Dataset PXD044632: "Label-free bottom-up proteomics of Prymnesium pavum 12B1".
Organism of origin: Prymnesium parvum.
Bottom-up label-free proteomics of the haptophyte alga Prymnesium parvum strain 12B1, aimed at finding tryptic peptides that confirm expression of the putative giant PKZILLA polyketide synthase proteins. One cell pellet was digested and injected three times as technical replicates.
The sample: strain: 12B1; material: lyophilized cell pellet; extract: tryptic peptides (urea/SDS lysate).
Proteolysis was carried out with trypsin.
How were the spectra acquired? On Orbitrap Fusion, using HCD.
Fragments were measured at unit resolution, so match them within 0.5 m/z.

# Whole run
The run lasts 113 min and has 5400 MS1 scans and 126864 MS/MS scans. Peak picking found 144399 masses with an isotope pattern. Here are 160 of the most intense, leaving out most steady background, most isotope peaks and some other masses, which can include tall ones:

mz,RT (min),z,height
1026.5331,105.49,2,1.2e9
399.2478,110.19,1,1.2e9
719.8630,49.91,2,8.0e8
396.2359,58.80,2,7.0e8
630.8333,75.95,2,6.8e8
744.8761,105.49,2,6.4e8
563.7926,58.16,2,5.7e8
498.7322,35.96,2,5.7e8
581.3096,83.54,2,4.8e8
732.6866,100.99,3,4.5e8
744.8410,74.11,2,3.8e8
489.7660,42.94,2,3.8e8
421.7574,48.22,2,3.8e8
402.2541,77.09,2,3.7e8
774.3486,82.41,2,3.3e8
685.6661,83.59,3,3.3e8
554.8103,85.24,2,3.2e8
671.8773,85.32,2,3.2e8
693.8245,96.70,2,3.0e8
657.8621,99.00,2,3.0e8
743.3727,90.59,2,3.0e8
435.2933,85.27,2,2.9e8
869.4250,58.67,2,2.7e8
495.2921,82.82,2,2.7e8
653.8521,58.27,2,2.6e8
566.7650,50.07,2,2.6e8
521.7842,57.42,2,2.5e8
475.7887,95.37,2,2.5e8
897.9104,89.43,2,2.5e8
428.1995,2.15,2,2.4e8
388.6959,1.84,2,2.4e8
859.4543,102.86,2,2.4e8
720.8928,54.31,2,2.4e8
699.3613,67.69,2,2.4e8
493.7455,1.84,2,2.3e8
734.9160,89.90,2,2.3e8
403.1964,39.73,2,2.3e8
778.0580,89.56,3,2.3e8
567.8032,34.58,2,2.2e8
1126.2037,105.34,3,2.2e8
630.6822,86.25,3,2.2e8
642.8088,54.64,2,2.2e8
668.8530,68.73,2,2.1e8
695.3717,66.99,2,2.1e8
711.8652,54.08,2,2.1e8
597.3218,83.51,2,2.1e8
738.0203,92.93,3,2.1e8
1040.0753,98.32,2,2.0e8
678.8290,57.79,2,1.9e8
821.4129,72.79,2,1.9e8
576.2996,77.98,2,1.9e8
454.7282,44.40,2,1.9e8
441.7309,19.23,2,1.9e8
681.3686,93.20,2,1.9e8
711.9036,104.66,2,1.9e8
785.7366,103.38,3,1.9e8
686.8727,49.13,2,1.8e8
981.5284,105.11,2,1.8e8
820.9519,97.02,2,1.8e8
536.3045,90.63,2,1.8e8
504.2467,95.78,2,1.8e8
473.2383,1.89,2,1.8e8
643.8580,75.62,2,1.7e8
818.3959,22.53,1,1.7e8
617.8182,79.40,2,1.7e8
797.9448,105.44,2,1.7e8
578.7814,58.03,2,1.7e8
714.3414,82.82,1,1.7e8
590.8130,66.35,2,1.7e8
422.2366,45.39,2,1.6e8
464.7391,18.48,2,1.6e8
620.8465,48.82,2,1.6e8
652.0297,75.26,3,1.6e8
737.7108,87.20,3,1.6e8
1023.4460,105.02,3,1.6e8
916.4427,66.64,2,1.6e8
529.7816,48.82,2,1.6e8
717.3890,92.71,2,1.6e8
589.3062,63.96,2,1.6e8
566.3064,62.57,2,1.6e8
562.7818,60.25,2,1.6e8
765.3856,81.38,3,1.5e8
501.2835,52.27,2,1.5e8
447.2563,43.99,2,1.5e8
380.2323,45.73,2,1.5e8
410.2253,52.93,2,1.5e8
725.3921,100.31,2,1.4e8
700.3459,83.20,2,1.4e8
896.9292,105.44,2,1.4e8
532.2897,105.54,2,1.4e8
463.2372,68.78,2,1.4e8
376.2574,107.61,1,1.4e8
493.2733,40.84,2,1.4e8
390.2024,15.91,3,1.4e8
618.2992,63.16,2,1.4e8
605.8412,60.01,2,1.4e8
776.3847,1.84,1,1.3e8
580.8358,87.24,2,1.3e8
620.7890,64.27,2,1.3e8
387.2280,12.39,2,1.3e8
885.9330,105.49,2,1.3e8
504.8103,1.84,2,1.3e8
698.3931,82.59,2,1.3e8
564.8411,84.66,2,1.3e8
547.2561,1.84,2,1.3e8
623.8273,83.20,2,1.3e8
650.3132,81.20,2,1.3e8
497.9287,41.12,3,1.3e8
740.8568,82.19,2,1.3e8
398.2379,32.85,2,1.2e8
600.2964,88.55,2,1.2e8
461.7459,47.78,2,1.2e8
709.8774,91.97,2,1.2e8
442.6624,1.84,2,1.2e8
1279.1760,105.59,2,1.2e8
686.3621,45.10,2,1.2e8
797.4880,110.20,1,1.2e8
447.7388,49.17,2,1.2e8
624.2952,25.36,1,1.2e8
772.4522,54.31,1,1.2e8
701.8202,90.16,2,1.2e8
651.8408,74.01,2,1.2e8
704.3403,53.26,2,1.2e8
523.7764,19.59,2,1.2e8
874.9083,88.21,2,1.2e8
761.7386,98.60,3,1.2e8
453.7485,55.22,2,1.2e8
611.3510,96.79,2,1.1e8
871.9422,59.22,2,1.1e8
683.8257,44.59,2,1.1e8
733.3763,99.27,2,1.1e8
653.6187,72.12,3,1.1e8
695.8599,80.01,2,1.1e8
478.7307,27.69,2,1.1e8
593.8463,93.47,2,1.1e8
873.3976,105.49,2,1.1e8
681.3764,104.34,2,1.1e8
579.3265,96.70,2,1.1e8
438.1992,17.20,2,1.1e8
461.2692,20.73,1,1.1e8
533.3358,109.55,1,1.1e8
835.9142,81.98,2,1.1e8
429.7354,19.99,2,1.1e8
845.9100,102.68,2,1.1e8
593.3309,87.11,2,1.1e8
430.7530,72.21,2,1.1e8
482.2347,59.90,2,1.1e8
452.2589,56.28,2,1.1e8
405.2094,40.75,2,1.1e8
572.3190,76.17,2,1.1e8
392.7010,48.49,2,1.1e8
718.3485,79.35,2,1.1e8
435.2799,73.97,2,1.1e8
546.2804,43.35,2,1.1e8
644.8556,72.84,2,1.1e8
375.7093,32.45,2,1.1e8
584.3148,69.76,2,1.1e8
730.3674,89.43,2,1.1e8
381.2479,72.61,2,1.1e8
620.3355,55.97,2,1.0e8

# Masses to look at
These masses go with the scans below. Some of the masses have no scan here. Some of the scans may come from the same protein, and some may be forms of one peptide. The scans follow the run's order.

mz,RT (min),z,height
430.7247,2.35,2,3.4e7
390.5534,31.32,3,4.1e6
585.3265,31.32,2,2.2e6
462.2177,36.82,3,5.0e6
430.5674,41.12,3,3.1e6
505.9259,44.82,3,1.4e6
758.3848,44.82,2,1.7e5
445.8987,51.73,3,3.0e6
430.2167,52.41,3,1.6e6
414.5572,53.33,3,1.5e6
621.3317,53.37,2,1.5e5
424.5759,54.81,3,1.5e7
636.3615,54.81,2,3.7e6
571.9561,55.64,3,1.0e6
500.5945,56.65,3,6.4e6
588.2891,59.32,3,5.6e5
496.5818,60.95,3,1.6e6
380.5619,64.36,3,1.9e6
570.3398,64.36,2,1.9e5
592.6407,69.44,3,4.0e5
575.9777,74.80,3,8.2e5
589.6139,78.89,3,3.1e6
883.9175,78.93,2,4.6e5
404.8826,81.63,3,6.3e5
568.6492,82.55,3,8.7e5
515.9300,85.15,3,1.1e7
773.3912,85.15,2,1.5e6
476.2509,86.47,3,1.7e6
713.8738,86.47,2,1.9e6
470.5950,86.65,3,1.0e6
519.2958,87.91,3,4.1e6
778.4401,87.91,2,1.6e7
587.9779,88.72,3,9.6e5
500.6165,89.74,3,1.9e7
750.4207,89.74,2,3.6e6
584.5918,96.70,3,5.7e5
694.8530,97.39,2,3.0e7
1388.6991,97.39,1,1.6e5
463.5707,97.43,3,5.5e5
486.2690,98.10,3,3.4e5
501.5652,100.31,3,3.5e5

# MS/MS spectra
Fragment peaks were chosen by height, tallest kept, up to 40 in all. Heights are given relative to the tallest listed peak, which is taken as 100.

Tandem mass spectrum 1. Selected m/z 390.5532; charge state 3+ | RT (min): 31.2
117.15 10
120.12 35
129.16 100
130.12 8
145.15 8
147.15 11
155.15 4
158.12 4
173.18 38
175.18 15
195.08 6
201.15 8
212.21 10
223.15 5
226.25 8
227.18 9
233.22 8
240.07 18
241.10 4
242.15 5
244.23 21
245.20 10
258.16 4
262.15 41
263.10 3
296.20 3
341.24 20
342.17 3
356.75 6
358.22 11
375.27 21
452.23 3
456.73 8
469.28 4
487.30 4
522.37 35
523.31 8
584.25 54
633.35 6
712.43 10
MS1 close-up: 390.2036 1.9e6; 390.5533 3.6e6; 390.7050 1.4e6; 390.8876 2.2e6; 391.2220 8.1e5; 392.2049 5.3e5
Explained peaks:
147.15 → y1 +K
244.23 → y2 +P
358.22 → y3 +N
487.30 → y4 +E
584.25 → y5 +P
712.43 → y6 +K
356.75 → y6++
456.73 → y8++ +SL
145.15 → b2 +GS
258.16 → b3 +L
173.18 → b4++ +S
129.16 → y1-H2O
226.25 → y2-H2O
227.18 → y2-NH3
341.24 → y3-NH3
469.28 → y4-H2O
240.07 → b3-H2O
117.15 → a2
Possible identities:
1. GSLSLKPENPK - near certain

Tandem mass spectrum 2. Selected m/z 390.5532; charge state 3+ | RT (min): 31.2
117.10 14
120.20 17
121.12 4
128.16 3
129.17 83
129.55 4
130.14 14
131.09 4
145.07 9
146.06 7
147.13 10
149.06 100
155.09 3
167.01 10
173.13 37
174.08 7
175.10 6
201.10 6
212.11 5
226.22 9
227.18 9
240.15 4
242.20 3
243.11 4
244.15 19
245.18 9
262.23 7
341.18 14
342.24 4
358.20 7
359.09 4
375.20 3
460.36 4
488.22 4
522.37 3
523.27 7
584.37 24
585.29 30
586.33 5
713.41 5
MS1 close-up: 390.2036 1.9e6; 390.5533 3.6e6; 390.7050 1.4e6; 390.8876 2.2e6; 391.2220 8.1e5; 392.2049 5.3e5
Same precursor as scan 1 and at about the same time. Recurring here: that scan's b2, b4++, y1, y2, y3 and y5.
Explained peaks:
147.13 → y1 +K
244.15 → y2 +P
358.20 → y3 +N
584.37 → y5 +PE
145.07 → b2 +GS
173.13 → b4++ +LS
129.17 → y1-H2O
226.22 → y2-H2O
341.18 → y3-NH3
240.15 → b3-H2O
117.10 → a2
Possible identities:
1. GSLSLKPENPK - near certain

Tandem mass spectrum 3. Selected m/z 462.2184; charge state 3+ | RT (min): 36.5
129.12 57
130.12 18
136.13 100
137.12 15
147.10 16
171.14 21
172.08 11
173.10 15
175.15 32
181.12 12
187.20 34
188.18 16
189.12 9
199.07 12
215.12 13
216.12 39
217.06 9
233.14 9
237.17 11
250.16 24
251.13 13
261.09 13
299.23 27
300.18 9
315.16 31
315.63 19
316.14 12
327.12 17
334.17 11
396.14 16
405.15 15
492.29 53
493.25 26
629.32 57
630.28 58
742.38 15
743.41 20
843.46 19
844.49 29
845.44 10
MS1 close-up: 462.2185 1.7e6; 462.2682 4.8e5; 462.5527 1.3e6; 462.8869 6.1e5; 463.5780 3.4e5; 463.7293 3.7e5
Explained peaks:
175.15 → y1 +R
405.15 → y3 +TE
492.29 → y4 +S
629.32 → y5 +H
315.16 → y5++
742.38 → y6 +I
843.46 → y7 +T
216.12 → b2 +TN
199.07 → b2-NH3
136.13 → imm. Y
Possible identities:
1. TNYYTIHSTER - near certain

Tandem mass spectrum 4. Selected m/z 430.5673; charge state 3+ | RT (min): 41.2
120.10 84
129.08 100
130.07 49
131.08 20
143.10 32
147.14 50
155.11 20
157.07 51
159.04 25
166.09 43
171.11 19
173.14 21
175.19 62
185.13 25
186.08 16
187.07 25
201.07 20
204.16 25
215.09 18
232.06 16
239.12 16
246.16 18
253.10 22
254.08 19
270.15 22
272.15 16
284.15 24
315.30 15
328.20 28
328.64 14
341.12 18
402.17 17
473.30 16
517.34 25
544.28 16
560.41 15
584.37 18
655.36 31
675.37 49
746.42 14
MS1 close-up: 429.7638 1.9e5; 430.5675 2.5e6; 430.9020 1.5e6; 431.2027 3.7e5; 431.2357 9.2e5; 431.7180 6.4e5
Explained peaks:
175.19 → y1 +R
246.16 → y2 +A
402.17 → y3 +R
560.41 → y5 +AS
201.07 → b2 +EA
315.30 → b3 +N
157.07 → y1-H2O
173.14 → a2
Possible identities:
1. EANVTSKASRAR - long shot
2. AC(cam)GAIAALSSQLK - long shot

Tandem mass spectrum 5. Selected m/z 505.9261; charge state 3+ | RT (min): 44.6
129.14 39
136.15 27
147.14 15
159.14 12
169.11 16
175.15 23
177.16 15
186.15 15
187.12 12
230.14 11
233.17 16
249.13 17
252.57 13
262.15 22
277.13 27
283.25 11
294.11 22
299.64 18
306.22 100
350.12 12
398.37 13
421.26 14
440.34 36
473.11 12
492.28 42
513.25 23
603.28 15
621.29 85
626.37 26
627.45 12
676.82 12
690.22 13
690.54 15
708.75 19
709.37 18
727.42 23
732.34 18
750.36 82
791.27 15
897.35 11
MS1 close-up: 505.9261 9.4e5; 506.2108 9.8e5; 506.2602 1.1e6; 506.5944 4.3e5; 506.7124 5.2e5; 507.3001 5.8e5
Explained peaks:
147.14 → y1 +K
294.11 → y2 +M(ox)
690.54 → y6
791.27 → y7 +T
708.75 → y13++
473.11 → y13+++
249.13 → b5++
129.14 → y1-H2O
277.13 → y2-NH3
169.11 → a2
Possible identities:
1. VPGKDDITGEPLM(ox)K - near certain

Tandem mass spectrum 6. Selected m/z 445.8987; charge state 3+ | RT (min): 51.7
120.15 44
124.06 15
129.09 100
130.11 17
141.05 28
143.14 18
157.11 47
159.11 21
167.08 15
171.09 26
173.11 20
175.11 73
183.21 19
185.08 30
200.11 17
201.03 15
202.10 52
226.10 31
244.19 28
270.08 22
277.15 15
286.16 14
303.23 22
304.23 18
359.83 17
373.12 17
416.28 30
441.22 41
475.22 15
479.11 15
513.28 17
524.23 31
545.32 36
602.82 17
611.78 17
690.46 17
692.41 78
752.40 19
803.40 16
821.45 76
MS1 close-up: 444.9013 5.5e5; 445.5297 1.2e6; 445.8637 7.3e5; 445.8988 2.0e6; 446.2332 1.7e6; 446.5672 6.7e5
Explained peaks:
175.11 → y1 +R
303.23 → y2 +Q
416.28 → y3 +I
545.32 → y4 +E
692.41 → y5 +F
821.45 → y6 +E
475.22 → y7++ +K
611.78 → y10++ +GTD
171.09 → b2 +LG
157.11 → y1-H2O
286.16 → y2-NH3
803.40 → y6-H2O
602.82 → y10-H2O++
143.14 → a2
244.19 → a3
120.15 → imm. F
Possible identities:
1. LGTDKEFEIQR - near certain

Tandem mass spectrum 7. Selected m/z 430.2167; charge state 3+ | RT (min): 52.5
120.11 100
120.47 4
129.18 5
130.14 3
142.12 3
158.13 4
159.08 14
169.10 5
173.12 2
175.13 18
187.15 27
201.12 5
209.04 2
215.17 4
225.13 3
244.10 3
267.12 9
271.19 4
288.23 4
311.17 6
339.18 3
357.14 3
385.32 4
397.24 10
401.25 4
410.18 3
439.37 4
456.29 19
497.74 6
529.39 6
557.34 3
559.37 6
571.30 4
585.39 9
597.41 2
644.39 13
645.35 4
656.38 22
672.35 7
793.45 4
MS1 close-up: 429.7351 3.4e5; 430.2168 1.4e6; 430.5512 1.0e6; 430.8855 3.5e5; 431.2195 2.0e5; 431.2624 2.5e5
Explained peaks:
175.13 → y1 +R
288.23 → y2 +L
456.29 → y4 +PA
585.39 → y5 +E
656.38 → y6 +A
793.45 → y7 +H
397.24 → y7++
497.74 → y10++ +GGS
571.30 → y11++ +F
158.13 → y1-NH3
271.19 → y2-NH3
267.12 → a2
120.11 → imm. F
Possible identities:
1. FFGGSHAEPALR - near certain

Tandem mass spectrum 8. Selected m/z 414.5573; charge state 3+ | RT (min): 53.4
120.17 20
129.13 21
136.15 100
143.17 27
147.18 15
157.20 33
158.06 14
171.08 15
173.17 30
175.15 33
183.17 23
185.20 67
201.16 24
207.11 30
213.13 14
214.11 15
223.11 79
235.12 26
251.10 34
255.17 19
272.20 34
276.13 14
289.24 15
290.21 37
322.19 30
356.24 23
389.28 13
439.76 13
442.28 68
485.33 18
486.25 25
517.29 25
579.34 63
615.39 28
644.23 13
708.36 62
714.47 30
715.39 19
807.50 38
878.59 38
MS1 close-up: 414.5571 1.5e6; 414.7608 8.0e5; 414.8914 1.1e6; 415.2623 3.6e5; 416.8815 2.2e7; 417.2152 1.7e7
Explained peaks:
175.15 → y1 +R
272.20 → y2 +P
442.28 → y4 +GL
579.34 → y5 +H
290.21 → y5++
708.36 → y6 +E
807.50 → y7 +V
878.59 → y8 +A
439.76 → y8++
201.16 → b2 +LS
157.20 → y1-H2O
255.17 → y2-NH3
183.17 → b2-H2O
173.17 → a2
136.15 → imm. Y
Possible identities:
1. LSYAVEHGLPR - near certain

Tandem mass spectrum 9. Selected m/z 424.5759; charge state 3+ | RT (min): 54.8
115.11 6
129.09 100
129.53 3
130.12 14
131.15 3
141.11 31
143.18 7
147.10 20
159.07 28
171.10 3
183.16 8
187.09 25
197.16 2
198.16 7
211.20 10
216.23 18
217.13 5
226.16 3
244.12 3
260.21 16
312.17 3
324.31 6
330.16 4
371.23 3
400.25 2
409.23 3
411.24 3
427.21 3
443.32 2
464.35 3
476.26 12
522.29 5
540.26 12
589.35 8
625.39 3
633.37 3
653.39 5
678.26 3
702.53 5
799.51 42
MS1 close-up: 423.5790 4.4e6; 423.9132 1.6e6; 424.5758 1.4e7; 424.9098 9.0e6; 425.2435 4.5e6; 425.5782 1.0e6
Explained peaks:
147.10 → y1 +K
260.21 → y2 +I
476.26 → y4 +SE
589.35 → y5 +L
702.53 → y6 +L
799.51 → y7 +P
400.25 → y7++
464.35 → y8++ +K
187.09 → b2 +AD
129.09 → y1-H2O
371.23 → y3-H2O
159.07 → a2
Possible identities:
1. ADASKPLLSEIK - near certain

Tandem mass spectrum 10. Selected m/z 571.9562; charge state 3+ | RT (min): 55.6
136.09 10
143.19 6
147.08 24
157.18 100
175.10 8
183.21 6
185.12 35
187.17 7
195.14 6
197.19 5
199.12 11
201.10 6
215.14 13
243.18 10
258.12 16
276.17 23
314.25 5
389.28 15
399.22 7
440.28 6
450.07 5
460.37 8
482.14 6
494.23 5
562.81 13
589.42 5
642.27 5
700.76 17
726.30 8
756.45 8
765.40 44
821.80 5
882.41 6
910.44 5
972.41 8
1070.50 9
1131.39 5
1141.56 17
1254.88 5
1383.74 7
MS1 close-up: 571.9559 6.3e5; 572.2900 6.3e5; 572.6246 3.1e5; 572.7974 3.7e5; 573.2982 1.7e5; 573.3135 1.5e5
Explained peaks:
147.08 → y1 +K
276.17 → y2 +E
389.28 → y3 +I
195.14 → y3++
589.42 → y5 +EA
1131.39 → y10
700.76 → y12++ +IR
765.40 → y13++ +E
821.80 → y14++ +L
185.12 → b2 +AL
314.25 → b3 +E
910.44 → b8
258.12 → y2-H2O
1383.74 → y12-NH3
756.45 → y13-H2O++
157.18 → a2
399.22 → a4
Possible identities:
1. ALEIRPDDSQEAIEK - near certain

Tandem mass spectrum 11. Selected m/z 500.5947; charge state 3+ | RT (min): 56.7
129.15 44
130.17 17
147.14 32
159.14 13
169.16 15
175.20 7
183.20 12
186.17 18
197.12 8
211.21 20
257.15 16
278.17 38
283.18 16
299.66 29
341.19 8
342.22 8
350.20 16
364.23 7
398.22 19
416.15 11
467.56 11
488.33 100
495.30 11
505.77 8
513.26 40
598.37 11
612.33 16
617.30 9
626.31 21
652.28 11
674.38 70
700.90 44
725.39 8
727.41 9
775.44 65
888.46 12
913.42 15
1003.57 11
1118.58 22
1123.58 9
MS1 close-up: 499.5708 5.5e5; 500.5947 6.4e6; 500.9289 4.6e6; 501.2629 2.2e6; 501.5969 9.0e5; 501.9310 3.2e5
Relative to scan 5, the neutral mass is about 15.99 Da lighter. Recurring here: that scan's y1. Shifted by that mass, divided by the ion's charge: scan 5's y2 to 278.17, y6 to 674.38, y7 to 775.44, y13++ to 700.90, y13+++ to 467.56.
Explained peaks:
147.14 → y1 +K
278.17 → y2 +M
488.33 → y4 +PL
617.30 → y5 +E
674.38 → y6 +G
775.44 → y7 +T
888.46 → y8 +I
1003.57 → y9 +D
1118.58 → y10 +D
652.28 → y12++ +GK
700.90 → y13++ +P
467.56 → y13+++
197.12 → b2 +VP
612.33 → b6
725.39 → b7 +I
129.15 → y1-H2O
364.23 → b4-H2O
169.16 → a2
Possible identities:
1. VPGKDDITGEPLMK - near certain

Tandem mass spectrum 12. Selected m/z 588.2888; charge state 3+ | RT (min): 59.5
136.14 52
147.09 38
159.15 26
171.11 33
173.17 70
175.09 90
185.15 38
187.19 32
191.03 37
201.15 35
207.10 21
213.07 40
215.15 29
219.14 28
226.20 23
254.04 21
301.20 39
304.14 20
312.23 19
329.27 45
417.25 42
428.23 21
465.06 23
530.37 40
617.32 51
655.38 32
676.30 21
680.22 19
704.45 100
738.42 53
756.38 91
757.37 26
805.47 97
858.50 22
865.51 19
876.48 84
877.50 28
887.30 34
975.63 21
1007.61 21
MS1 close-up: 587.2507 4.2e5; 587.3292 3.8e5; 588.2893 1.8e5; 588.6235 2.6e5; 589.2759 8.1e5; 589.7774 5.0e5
Explained peaks:
175.09 → y1 +R
304.14 → y2 +E
417.25 → y3 +L
530.37 → y4 +L
704.45 → y6 +SS
805.47 → y7 +T
876.48 → y8 +A
1007.61 → y9 +M
329.27 → b3 +KAE
655.38 → b6 +PDN
756.38 → b7 +T
887.30 → b8 +M
858.50 → y8-H2O
312.23 → b3-NH3
738.42 → b7-H2O
301.20 → a3
617.32 → y5 or b12++
757.37 → b7 isotope
877.50 → y8 isotope
Possible identities:
1. KAEPDNTMATSSLLER - near certain

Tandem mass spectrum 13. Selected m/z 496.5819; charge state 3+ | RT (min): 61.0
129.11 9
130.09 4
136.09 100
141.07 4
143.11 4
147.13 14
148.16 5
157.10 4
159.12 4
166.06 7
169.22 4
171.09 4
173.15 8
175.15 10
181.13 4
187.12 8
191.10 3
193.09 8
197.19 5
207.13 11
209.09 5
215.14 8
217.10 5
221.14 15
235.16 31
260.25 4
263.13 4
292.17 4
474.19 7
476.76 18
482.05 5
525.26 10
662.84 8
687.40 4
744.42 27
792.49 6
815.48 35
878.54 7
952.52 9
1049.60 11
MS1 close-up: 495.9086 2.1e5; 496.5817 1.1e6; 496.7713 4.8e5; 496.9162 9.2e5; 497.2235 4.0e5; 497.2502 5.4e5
Explained peaks:
175.15 → y1 +R
209.09 → y3++ +LE
474.19 → y4 +G
687.40 → y7 +GGV
815.48 → y9 +AG
952.52 → y10 +H
476.76 → y10++
1049.60 → y11 +P
525.26 → y11++
662.84 → y14++ +GAF
221.14 → b2 +YG
292.17 → b3 +A
157.10 → y1-H2O
193.09 → a2
744.42 → y8 or b7
136.09 → imm. Y
Possible identities:
1. YGAFPHAGGGVGLER - near certain

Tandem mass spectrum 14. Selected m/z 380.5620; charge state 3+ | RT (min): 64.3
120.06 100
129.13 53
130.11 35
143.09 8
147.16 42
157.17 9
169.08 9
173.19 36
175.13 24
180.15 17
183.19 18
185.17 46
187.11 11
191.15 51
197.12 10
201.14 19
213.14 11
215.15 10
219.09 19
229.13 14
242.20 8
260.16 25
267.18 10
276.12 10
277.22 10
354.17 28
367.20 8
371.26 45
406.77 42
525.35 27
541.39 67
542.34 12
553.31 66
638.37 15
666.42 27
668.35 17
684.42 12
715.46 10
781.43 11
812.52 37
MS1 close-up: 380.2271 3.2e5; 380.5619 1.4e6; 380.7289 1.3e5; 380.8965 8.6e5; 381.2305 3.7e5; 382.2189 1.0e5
Explained peaks:
147.16 → y1 +K
260.16 → y2 +L
715.46 → y6
812.52 → y7 +P
406.77 → y7++
213.14 → b2 +VL
129.13 → y1-H2O
242.20 → y2-H2O
367.20 → b7-H2O++
185.17 → a2
Possible identities:
1. VLDPLRGELK - near certain

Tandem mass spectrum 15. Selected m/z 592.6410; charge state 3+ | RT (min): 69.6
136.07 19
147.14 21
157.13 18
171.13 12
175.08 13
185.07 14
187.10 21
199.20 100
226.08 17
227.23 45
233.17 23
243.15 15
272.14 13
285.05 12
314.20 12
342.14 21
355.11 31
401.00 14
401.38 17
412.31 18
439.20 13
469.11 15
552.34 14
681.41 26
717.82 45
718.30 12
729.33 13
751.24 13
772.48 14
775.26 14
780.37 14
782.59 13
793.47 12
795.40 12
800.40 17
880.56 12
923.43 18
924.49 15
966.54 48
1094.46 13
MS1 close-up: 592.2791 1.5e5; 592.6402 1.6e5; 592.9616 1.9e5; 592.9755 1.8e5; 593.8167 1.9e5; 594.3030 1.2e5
Explained peaks:
175.08 → y1 +R
552.34 → y4 +LYT
681.41 → y5 +E
780.37 → y6 +V
966.54 → y8 +GE
717.82 → y12++
227.23 → b2 +LL
342.14 → b3 +D
751.24 → b13++
157.13 → y1-H2O
199.20 → a2
314.20 → a3
439.20 → y3 or b4
136.07 → imm. Y
Possible identities:
1. LLDPENKGEVELYTR - near certain

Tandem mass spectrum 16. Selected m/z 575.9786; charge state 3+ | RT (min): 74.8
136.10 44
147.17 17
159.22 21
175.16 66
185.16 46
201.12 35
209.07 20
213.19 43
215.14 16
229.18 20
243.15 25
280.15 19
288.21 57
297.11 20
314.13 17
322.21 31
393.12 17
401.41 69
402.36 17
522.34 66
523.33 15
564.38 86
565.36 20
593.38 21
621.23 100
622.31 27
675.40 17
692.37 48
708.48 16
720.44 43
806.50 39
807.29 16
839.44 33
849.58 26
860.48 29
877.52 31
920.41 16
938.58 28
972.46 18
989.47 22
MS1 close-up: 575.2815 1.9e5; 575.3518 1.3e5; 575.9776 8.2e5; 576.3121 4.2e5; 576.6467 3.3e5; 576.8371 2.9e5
Explained peaks:
175.16 → y1 +R
288.21 → y2 +L
401.41 → y3 +L
201.12 → y3++
564.38 → y4 +Y
692.37 → y5 +Q
806.50 → y6 +N
877.52 → y7 +A
185.16 → b2 +LA
322.21 → b3 +H
393.12 → b4 +A
522.34 → b5 +E
621.23 → b6 +V
720.44 → b7 +V
849.58 → b8 +E
920.41 → b9 +A
675.40 → y5-NH3
860.48 → y7-NH3
593.38 → a6
136.10 → imm. Y
402.36 → y3 isotope
523.33 → b5 isotope
565.36 → y4 isotope
622.31 → b6 isotope
Possible identities:
1. LAHAEVVEANQYLLR - near certain

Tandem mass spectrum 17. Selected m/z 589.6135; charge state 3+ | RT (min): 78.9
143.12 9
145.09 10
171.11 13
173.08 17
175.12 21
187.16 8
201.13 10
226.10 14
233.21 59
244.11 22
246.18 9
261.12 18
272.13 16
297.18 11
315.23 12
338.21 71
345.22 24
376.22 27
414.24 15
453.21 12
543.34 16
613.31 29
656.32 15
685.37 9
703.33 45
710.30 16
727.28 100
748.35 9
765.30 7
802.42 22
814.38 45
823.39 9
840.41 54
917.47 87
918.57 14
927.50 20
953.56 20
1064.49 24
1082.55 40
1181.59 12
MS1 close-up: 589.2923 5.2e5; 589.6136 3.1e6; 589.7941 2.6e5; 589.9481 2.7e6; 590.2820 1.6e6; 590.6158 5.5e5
Explained peaks:
175.12 → y1 +R
338.21 → y2 +Y
453.21 → y3 +D
613.31 → y4 +C(cam)
727.28 → y5 +N
840.41 → y6 +L
953.56 → y7 +I
1082.55 → y8 +E
1181.59 → y9 +V
748.35 → y12++ +ADK
173.08 → b2 +DG
272.13 → b3 +V
685.37 → b7
814.38 → b8 +E
927.50 → b9 +I
710.30 → y5-NH3
823.39 → y6-NH3
1064.49 → y8-H2O
145.09 → a2
244.11 → a3
315.23 → a4
Possible identities:
1. DGVADKVEILNC(cam)DYR - near certain

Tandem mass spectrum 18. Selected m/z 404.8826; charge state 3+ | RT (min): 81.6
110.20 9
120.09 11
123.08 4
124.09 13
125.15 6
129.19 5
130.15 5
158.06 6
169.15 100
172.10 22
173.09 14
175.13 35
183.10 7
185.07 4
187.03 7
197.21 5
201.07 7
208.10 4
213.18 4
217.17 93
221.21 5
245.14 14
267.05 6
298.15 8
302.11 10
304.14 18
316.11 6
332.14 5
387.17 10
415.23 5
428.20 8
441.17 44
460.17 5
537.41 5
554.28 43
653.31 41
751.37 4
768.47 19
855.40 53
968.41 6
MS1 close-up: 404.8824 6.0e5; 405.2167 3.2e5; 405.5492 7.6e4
Explained peaks:
175.13 → y1 +R
304.14 → y2 +E
441.17 → y3 +H
221.21 → y3++
554.28 → y4 +L
653.31 → y5 +V
768.47 → y6 +D
855.40 → y7 +S
968.41 → y8 +L
245.14 → b2 +LM
387.17 → b7++
158.06 → y1-NH3
751.37 → y6-NH3
217.17 → a2
110.20 → imm. H
Possible identities:
1. LMLSDVLHER - near certain

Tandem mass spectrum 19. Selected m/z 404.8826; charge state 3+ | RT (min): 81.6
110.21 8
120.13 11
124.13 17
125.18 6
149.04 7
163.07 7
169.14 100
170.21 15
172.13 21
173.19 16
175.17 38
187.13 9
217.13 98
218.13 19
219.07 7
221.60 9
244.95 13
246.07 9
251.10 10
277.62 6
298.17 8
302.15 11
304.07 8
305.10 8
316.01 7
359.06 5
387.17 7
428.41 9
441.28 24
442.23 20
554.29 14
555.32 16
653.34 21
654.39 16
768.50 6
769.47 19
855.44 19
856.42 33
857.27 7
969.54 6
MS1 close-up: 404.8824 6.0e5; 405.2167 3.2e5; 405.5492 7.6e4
The same precursor as scan 18 and at about the same time. The peaks in common include scan 18's y1, y2, y3, y3++, y4, y5, y6 and y7.
Explained peaks:
175.17 → y1 +R
304.07 → y2 +E
441.28 → y3 +H
221.60 → y3++
554.29 → y4 +L
277.62 → y4++
653.34 → y5 +V
768.50 → y6 +D
855.44 → y7 +S
428.41 → y7++
387.17 → b7++
217.13 → a2
110.21 → imm. H
Possible identities:
1. LMLSDVLHER - near certain

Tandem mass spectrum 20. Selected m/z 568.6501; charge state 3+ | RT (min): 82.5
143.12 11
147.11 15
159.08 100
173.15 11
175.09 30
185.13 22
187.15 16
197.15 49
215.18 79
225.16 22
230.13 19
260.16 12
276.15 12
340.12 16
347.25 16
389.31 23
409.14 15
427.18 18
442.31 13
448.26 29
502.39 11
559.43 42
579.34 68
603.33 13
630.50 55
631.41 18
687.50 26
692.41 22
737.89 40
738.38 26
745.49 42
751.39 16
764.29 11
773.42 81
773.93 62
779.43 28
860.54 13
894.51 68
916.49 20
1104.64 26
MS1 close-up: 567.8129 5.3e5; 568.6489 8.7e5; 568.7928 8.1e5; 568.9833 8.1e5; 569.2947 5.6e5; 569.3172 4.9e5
Explained peaks:
175.09 → y1 +R
276.15 → y2 +T
389.31 → y3 +L
502.39 → y4 +L
559.43 → y5 +G
630.50 → y6 +A
745.49 → y7 +D
1104.64 → y10 +PYV
687.50 → y12++ +LR
737.89 → y13++ +T
773.42 → y14++ +A
159.08 → b2 +SA
230.13 → b3 +A
860.54 → b8
631.41 → y6 isotope
Possible identities:
1. SAATLRPYVDAGLLTR - near certain

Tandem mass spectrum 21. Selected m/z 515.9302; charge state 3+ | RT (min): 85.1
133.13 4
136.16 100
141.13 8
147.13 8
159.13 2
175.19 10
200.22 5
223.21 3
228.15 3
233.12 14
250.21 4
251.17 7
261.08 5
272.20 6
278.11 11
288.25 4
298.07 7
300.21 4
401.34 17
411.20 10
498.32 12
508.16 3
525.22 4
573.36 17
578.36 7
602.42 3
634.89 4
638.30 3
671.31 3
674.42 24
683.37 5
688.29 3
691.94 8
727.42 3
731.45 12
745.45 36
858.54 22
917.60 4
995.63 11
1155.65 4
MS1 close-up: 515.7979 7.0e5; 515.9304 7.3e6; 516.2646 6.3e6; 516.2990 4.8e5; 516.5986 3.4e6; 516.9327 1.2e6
Explained peaks:
175.19 → y1 +R
288.25 → y2 +L
401.34 → y3 +L
573.36 → y5 +GD
674.42 → y6 +T
745.45 → y7 +A
858.54 → y8 +L
995.63 → y9 +H
1155.65 → y10 +C(cam)
578.36 → y10++
634.89 → y11++ +L
691.94 → y12++ +N
278.11 → b2 +YN
688.29 → b5 +LC(cam)H
727.42 → y7-H2O
261.08 → b2-NH3
671.31 → b5-NH3
250.21 → a2
498.32 → y9++ or y4-H2O
136.16 → imm. Y
Possible identities:
1. YNLC(cam)HLATGDLLR - near certain

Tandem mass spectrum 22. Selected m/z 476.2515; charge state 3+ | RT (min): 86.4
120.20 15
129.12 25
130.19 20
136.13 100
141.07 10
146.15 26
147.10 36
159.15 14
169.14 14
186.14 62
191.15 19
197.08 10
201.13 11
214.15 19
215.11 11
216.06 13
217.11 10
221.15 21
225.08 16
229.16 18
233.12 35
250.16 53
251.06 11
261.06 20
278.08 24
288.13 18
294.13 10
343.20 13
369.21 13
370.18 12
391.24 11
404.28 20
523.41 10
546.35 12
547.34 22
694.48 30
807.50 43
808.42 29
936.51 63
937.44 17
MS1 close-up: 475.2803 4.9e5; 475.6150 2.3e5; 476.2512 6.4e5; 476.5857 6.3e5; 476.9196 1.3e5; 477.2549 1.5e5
Explained peaks:
147.10 → y1 +K
294.13 → y2 +F
391.24 → y3 +P
547.34 → y4 +R
694.48 → y5 +F
807.50 → y6 +L
404.28 → y6++
936.51 → y7 +E
278.08 → b2 +NY
129.12 → y1-H2O
261.06 → b2-NH3
250.16 → a2
120.20 → imm. F
136.13 → imm. Y
808.42 → y6 isotope
937.44 → y7 isotope
Possible identities:
1. NYNVELFRPFK - near certain

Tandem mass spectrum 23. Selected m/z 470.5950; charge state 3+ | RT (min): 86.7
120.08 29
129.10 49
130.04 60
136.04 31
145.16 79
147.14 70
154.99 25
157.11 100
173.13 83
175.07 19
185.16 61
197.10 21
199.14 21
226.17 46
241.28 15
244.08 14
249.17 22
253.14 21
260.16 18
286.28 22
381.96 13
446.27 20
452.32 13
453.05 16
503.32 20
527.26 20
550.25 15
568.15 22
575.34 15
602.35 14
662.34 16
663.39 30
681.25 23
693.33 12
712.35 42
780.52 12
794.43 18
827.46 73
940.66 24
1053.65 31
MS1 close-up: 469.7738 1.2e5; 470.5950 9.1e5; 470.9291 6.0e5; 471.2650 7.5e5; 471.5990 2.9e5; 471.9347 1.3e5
Explained peaks:
147.14 → y1 +K
260.16 → y2 +I
446.27 → y3 +W
575.34 → y4 +E
712.35 → y5 +H
827.46 → y6 +D
940.66 → y7 +L
1053.65 → y8 +L
527.26 → y8++
185.16 → b2 +LA
286.28 → b3 +T
129.10 → y1-H2O
452.32 → b5-H2O
157.11 → a2
Possible identities:
1. LATALLDHEWIK - near certain

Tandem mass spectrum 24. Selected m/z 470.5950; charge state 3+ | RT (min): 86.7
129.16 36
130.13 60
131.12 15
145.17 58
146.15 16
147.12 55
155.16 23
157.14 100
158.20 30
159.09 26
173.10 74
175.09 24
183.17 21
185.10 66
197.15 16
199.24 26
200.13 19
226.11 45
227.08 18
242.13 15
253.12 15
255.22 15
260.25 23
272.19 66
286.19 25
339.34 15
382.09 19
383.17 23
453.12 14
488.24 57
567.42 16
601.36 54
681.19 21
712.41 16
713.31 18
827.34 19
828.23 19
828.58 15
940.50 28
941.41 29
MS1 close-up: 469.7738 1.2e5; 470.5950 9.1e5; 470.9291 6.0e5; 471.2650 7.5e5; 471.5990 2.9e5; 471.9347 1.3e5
Same precursor as scan 23 and at about the same time. The peaks in common include scan 23's b2, b3, y1, y2, y5, y6 and y7.
Explained peaks:
147.12 → y1 +K
260.25 → y2 +I
712.41 → y5 +HEW
827.34 → y6 +D
940.50 → y7 +L
185.10 → b2 +LA
286.19 → b3 +T
129.16 → y1-H2O
130.13 → y1-NH3
242.13 → y2-H2O
157.14 → a2
159.09 → imm. W
Possible identities:
1. LATALLDHEWIK - near certain

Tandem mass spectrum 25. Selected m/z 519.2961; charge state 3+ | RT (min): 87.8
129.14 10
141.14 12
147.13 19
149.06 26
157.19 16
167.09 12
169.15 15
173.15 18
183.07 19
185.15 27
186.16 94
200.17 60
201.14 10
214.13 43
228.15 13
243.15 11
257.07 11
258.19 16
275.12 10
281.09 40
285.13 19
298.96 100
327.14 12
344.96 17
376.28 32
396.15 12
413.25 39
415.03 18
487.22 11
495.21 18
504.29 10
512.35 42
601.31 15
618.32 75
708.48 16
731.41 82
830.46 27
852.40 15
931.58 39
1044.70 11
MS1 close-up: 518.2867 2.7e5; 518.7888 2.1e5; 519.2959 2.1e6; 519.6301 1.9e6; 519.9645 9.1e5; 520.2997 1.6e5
Explained peaks:
147.13 → y1 +K
275.12 → y2 +Q
376.28 → y3 +T
504.29 → y4 +Q
618.32 → y5 +N
731.41 → y6 +I
830.46 → y7 +V
931.58 → y8 +T
1044.70 → y9 +L
214.13 → b2 +NV
285.13 → b3 +A
512.35 → b5 +QV
129.14 → y1-H2O
258.19 → y2-NH3
487.22 → y4-NH3
601.31 → y5-NH3
396.15 → b4-NH3
495.21 → b5-NH3
186.16 → a2
413.25 → b4 or b8++
Possible identities:
1. NVAQVLTVINQTQK - near certain

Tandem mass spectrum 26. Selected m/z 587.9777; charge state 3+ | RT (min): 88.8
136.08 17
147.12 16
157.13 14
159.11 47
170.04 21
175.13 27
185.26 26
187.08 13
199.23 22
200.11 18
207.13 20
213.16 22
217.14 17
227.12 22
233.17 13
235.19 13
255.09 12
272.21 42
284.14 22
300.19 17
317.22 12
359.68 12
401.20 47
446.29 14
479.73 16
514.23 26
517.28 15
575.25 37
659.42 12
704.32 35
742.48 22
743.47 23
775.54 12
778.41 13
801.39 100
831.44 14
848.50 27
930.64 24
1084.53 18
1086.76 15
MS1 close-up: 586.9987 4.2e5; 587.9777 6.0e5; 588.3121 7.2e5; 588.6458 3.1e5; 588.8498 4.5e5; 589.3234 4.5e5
Explained peaks:
175.13 → y1 +R
317.22 → y3 +AA
446.29 → y4 +E
575.25 → y5 +E
704.32 → y6 +E
801.39 → y7 +P
401.20 → y7++
514.23 → y9++ +LL
1084.53 → y10 +G
300.19 → b2 +WL
207.13 → b3++ +L
848.50 → b7
157.13 → y1-H2O
831.44 → b7-NH3
272.21 → a2
159.11 → imm. W
Possible identities:
1. WLLQHGLLPEEEAAR - near certain

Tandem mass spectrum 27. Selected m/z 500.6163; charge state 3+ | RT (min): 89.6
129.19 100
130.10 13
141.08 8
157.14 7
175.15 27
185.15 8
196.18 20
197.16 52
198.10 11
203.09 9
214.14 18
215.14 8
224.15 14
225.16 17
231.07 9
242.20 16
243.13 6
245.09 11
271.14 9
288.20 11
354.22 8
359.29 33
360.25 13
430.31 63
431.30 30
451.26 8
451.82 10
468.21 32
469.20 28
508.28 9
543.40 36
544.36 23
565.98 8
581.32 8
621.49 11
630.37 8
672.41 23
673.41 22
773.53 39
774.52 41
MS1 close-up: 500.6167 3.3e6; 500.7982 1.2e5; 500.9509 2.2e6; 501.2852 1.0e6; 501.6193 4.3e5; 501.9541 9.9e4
Explained peaks:
175.15 → y1 +R
288.20 → y2 +L
359.29 → y3 +A
430.31 → y4 +A
543.40 → y5 +L
672.41 → y6 +E
773.53 → y7 +T
451.26 → y8++ +K
508.28 → y9++ +L
242.20 → b2 +QL
157.14 → y1-H2O
224.15 → b2-H2O
225.16 → b2-NH3
354.22 → b3-NH3
468.21 → b4-H2O
581.32 → b5-H2O
214.14 → a2
Possible identities:
1. QLEDLKTELAALR - near certain

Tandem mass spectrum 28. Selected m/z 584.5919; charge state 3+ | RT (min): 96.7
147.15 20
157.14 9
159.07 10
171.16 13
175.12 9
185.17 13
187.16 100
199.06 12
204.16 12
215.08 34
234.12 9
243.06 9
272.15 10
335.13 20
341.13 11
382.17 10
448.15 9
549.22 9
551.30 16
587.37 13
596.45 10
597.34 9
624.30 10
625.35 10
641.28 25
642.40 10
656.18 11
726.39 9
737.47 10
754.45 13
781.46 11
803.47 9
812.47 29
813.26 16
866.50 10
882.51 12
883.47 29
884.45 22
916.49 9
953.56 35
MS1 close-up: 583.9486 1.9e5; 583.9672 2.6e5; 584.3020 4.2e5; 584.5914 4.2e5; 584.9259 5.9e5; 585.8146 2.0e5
Explained peaks:
147.15 → y1 +K
335.13 → y3 +GM
448.15 → y4 +I
656.18 → y6 +HA
916.49 → y8 +LF
587.37 → y11++ +AAD
549.22 → b10++
199.06 → b2-H2O
803.47 → y7 or b15++
Possible identities:
1. ESC(cam)DSAADLFHAIGMK - very likely

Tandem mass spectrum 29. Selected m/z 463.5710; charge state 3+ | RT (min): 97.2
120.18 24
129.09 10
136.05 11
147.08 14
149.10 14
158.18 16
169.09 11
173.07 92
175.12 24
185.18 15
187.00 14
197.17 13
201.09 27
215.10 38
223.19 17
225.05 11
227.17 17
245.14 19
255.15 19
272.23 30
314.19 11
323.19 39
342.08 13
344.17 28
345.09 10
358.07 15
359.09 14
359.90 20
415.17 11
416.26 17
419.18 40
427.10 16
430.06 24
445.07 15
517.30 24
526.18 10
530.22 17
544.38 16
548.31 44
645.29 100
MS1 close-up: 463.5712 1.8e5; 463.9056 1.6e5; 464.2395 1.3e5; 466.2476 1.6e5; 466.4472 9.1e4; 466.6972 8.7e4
Explained peaks:
175.12 → y1 +R
419.18 → y3 +FP
548.31 → y4 +E
645.29 → y5 +P
323.19 → y5++
201.09 → b2 +SI
415.17 → b4 +VD
544.38 → b5 +E
255.15 → y2-NH3
530.22 → y4-H2O
173.07 → a2
272.23 → y2 or a3
120.18 → imm. F
Possible identities:
1. SIVDELSPEFPR - near certain

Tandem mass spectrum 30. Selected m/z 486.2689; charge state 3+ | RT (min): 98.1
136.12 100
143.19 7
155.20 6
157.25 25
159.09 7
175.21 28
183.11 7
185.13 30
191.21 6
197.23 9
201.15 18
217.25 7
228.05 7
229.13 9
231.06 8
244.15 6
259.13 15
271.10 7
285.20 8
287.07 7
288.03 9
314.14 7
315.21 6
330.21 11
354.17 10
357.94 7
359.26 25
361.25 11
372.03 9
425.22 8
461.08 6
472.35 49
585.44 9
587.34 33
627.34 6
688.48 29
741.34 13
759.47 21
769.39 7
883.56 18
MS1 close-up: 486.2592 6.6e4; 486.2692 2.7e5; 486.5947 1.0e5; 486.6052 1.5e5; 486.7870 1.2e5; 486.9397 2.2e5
Explained peaks:
175.21 → y1 +R
359.26 → y3 +AL
472.35 → y4 +L
587.34 → y5 +D
688.48 → y6 +T
759.47 → y7 +A
185.13 → b2 +LA
314.14 → b3 +E
627.34 → b6 +ELA
769.39 → b8 +AA
585.44 → b12++
883.56 → y9-H2O
425.22 → b4-H2O
Possible identities:
1. LAEELAAATDLALR - near certain

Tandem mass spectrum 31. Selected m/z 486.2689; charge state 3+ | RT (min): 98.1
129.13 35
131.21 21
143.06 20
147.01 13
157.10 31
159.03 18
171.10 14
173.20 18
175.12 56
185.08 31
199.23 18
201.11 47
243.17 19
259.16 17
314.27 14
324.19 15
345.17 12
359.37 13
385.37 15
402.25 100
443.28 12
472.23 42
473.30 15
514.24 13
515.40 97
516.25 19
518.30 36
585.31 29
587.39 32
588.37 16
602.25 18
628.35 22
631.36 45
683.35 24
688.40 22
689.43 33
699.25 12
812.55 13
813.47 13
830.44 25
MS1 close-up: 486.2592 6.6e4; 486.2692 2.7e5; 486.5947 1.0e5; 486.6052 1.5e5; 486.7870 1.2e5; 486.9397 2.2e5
The same precursor as scan 30 and at about the same time. Shared peaks include scan 30's b2, b12++, y1, y3, y4, y5 and y6.
Explained peaks:
175.12 → y1 +R
359.37 → y3 +AL
472.23 → y4 +L
587.39 → y5 +D
688.40 → y6 +T
830.44 → y8 +AA
185.08 → b2 +LA
443.28 → b4 +EE
385.37 → b8++
585.31 → b12++
157.10 → a2 or y1-H2O
314.27 → b3 or b6++
473.30 → y4 isotope
588.37 → y5 isotope
Possible identities:
1. LAEELAAATDLALR - near certain

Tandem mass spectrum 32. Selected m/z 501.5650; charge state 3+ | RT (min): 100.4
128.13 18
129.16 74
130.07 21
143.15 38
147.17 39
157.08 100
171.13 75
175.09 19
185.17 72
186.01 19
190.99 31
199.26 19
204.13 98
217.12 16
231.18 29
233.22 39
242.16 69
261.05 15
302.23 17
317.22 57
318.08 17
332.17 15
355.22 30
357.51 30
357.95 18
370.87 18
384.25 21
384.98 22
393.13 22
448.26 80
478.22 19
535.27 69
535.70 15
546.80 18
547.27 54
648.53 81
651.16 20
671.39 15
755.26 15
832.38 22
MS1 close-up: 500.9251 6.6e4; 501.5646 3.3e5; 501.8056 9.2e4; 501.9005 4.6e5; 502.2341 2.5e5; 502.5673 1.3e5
Explained peaks: -
Possible identities: not identified

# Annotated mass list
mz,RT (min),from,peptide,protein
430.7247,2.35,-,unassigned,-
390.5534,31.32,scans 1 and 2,GSLSLKPENPK,Uncharacterized protein (A0AB34IMQ0)
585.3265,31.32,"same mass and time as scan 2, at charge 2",GSLSLKPENPK,Uncharacterized protein (A0AB34IMQ0)
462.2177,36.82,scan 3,TNYYTIHSTER,U-box domain-containing protein (A0AB34IGV7)
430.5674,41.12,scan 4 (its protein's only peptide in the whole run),EANVTSKASRAR (only a guess),"S phase cyclin A-associated protein in the endoplasmic reticulum N-terminal domain-containing protein (A0AB34IYP3), if the peptide is right (rests on one peptide)"
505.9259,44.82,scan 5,VPGKDDITGEPLM(ox)K,Adenylate kinase active site lid domain-containing protein (A0AB34IQF8)
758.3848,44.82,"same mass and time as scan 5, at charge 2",VPGKDDITGEPLM(ox)K,Adenylate kinase active site lid domain-containing protein (A0AB34IQF8)
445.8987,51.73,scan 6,LGTDKEFEIQR,Uncharacterized protein (A0AB34JTE3)
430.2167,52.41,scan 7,FFGGSHAEPALR,U-box domain-containing protein (A0AB34IGV7)
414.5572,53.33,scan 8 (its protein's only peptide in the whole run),LSYAVEHGLPR,CDP-diacylglycerol--inositol 3-phosphatidyltransferase (A0AB34IJX2) (rests on one peptide)
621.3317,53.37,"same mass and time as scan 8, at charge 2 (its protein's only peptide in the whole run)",LSYAVEHGLPR,CDP-diacylglycerol--inositol 3-phosphatidyltransferase (A0AB34IJX2) (rests on one peptide)
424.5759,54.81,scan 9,ADASKPLLSEIK,Uncharacterized protein (A0AB34IMQ0)
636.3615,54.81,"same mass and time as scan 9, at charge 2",ADASKPLLSEIK,Uncharacterized protein (A0AB34IMQ0)
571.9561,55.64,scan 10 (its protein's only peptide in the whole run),ALEIRPDDSQEAIEK,Tudor domain-containing protein (A0AB34KB73) (rests on one peptide)
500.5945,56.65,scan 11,VPGKDDITGEPLMK,Adenylate kinase active site lid domain-containing protein (A0AB34IQF8)
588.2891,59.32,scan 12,KAEPDNTMATSSLLER,Inositol-pentakisphosphate 2-kinase (A0AB34K7F4)
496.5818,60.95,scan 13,YGAFPHAGGGVGLER,aspartate--tRNA ligase (A0AB34K1K9)
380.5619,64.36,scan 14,VLDPLRGELK,U-box domain-containing protein (A0AB34IGV7)
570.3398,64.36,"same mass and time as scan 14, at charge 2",VLDPLRGELK,U-box domain-containing protein (A0AB34IGV7)
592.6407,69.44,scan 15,LLDPENKGEVELYTR,Uncharacterized protein (A0AB34J725)
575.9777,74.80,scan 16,LAHAEVVEANQYLLR,Trichohyalin-plectin-homology domain-containing protein (A0AB34K8E8)
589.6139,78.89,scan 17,DGVADKVEILNC(cam)DYR,sphingolipid C(9)-methyltransferase (A0AB34IQ06)
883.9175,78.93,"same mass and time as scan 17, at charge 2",DGVADKVEILNC(cam)DYR,sphingolipid C(9)-methyltransferase (A0AB34IQ06)
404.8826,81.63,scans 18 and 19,LMLSDVLHER,Trichohyalin-plectin-homology domain-containing protein (A0AB34K8E8)
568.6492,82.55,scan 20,SAATLRPYVDAGLLTR,Glycosyltransferase family 92 protein (A0AB34J7M9)
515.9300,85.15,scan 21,YNLC(cam)HLATGDLLR,Adenylate kinase active site lid domain-containing protein (A0AB34IQF8)
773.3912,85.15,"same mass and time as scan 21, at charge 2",YNLC(cam)HLATGDLLR,Adenylate kinase active site lid domain-containing protein (A0AB34IQF8)
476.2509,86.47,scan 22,NYNVELFRPFK,Uncharacterized protein (A0AB34IMQ0)
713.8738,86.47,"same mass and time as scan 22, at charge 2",NYNVELFRPFK,Uncharacterized protein (A0AB34IMQ0)
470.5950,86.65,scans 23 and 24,LATALLDHEWIK,CHK kinase-like domain-containing protein (A0AB34JC41)
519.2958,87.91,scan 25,NVAQVLTVINQTQK,60S ribosomal protein L35 (A0AB34JJK4)
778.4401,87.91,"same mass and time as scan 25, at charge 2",NVAQVLTVINQTQK,60S ribosomal protein L35 (A0AB34JJK4)
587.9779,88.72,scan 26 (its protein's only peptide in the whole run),WLLQHGLLPEEEAAR,Uncharacterized protein (A0AB34KB31) (rests on one peptide)
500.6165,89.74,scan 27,QLEDLKTELAALR,60S ribosomal protein L35 (A0AB34JJK4)
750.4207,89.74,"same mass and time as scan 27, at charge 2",QLEDLKTELAALR,60S ribosomal protein L35 (A0AB34JJK4)
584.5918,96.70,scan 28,ESC(cam)DSAADLFHAIGMK,Thioredoxin domain-containing protein (A0AB34J512)
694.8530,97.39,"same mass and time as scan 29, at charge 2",SIVDELSPEFPR,Guanine nucleotide-binding protein subunit beta-like protein (A0AB34JS27)
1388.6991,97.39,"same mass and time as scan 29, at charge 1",SIVDELSPEFPR,Guanine nucleotide-binding protein subunit beta-like protein (A0AB34JS27)
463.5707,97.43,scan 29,SIVDELSPEFPR,Guanine nucleotide-binding protein subunit beta-like protein (A0AB34JS27)
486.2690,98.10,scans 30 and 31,LAEELAAATDLALR,aspartate--tRNA ligase (A0AB34K1K9)
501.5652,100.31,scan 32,unassigned,-

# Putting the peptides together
- Scans 1, 2, 9 and 22: 3 peptides of Uncharacterized protein (AB1Y20_012916, A0AB34IMQ0). These scans cover residues 92-102 and 104-126 of its 254 residues.
- Scans 3, 7 and 14: 3 peptides of U-box domain-containing protein (AB1Y20_011561, A0AB34IGV7). These scans cover residues 178-187, 455-465 and 476-487 of its 867 residues.
- Scans 5, 11 and 21: 2 peptides of Adenylate kinase active site lid domain-containing protein (AB1Y20_012175, A0AB34IQF8). These scans cover residues 38-50 and 161-174 of its 229 residues.
- Scans 13, 30 and 31: 2 peptides of aspartate--tRNA ligase (AB1Y20_009852, A0AB34K1K9). These scans cover residues 396-409 and 523-537 of its 563 residues.
- Scans 16, 18 and 19: 2 peptides of Trichohyalin-plectin-homology domain-containing protein (AB1Y20_000225, A0AB34K8E8). These scans cover residues 150-159 and 262-276 of its 503 residues.
- Scans 25 and 27: 2 peptides of 60S ribosomal protein L35 (AB1Y20_022697, A0AB34JJK4). These scans cover residues 19-31 and 52-65 of its 122 residues.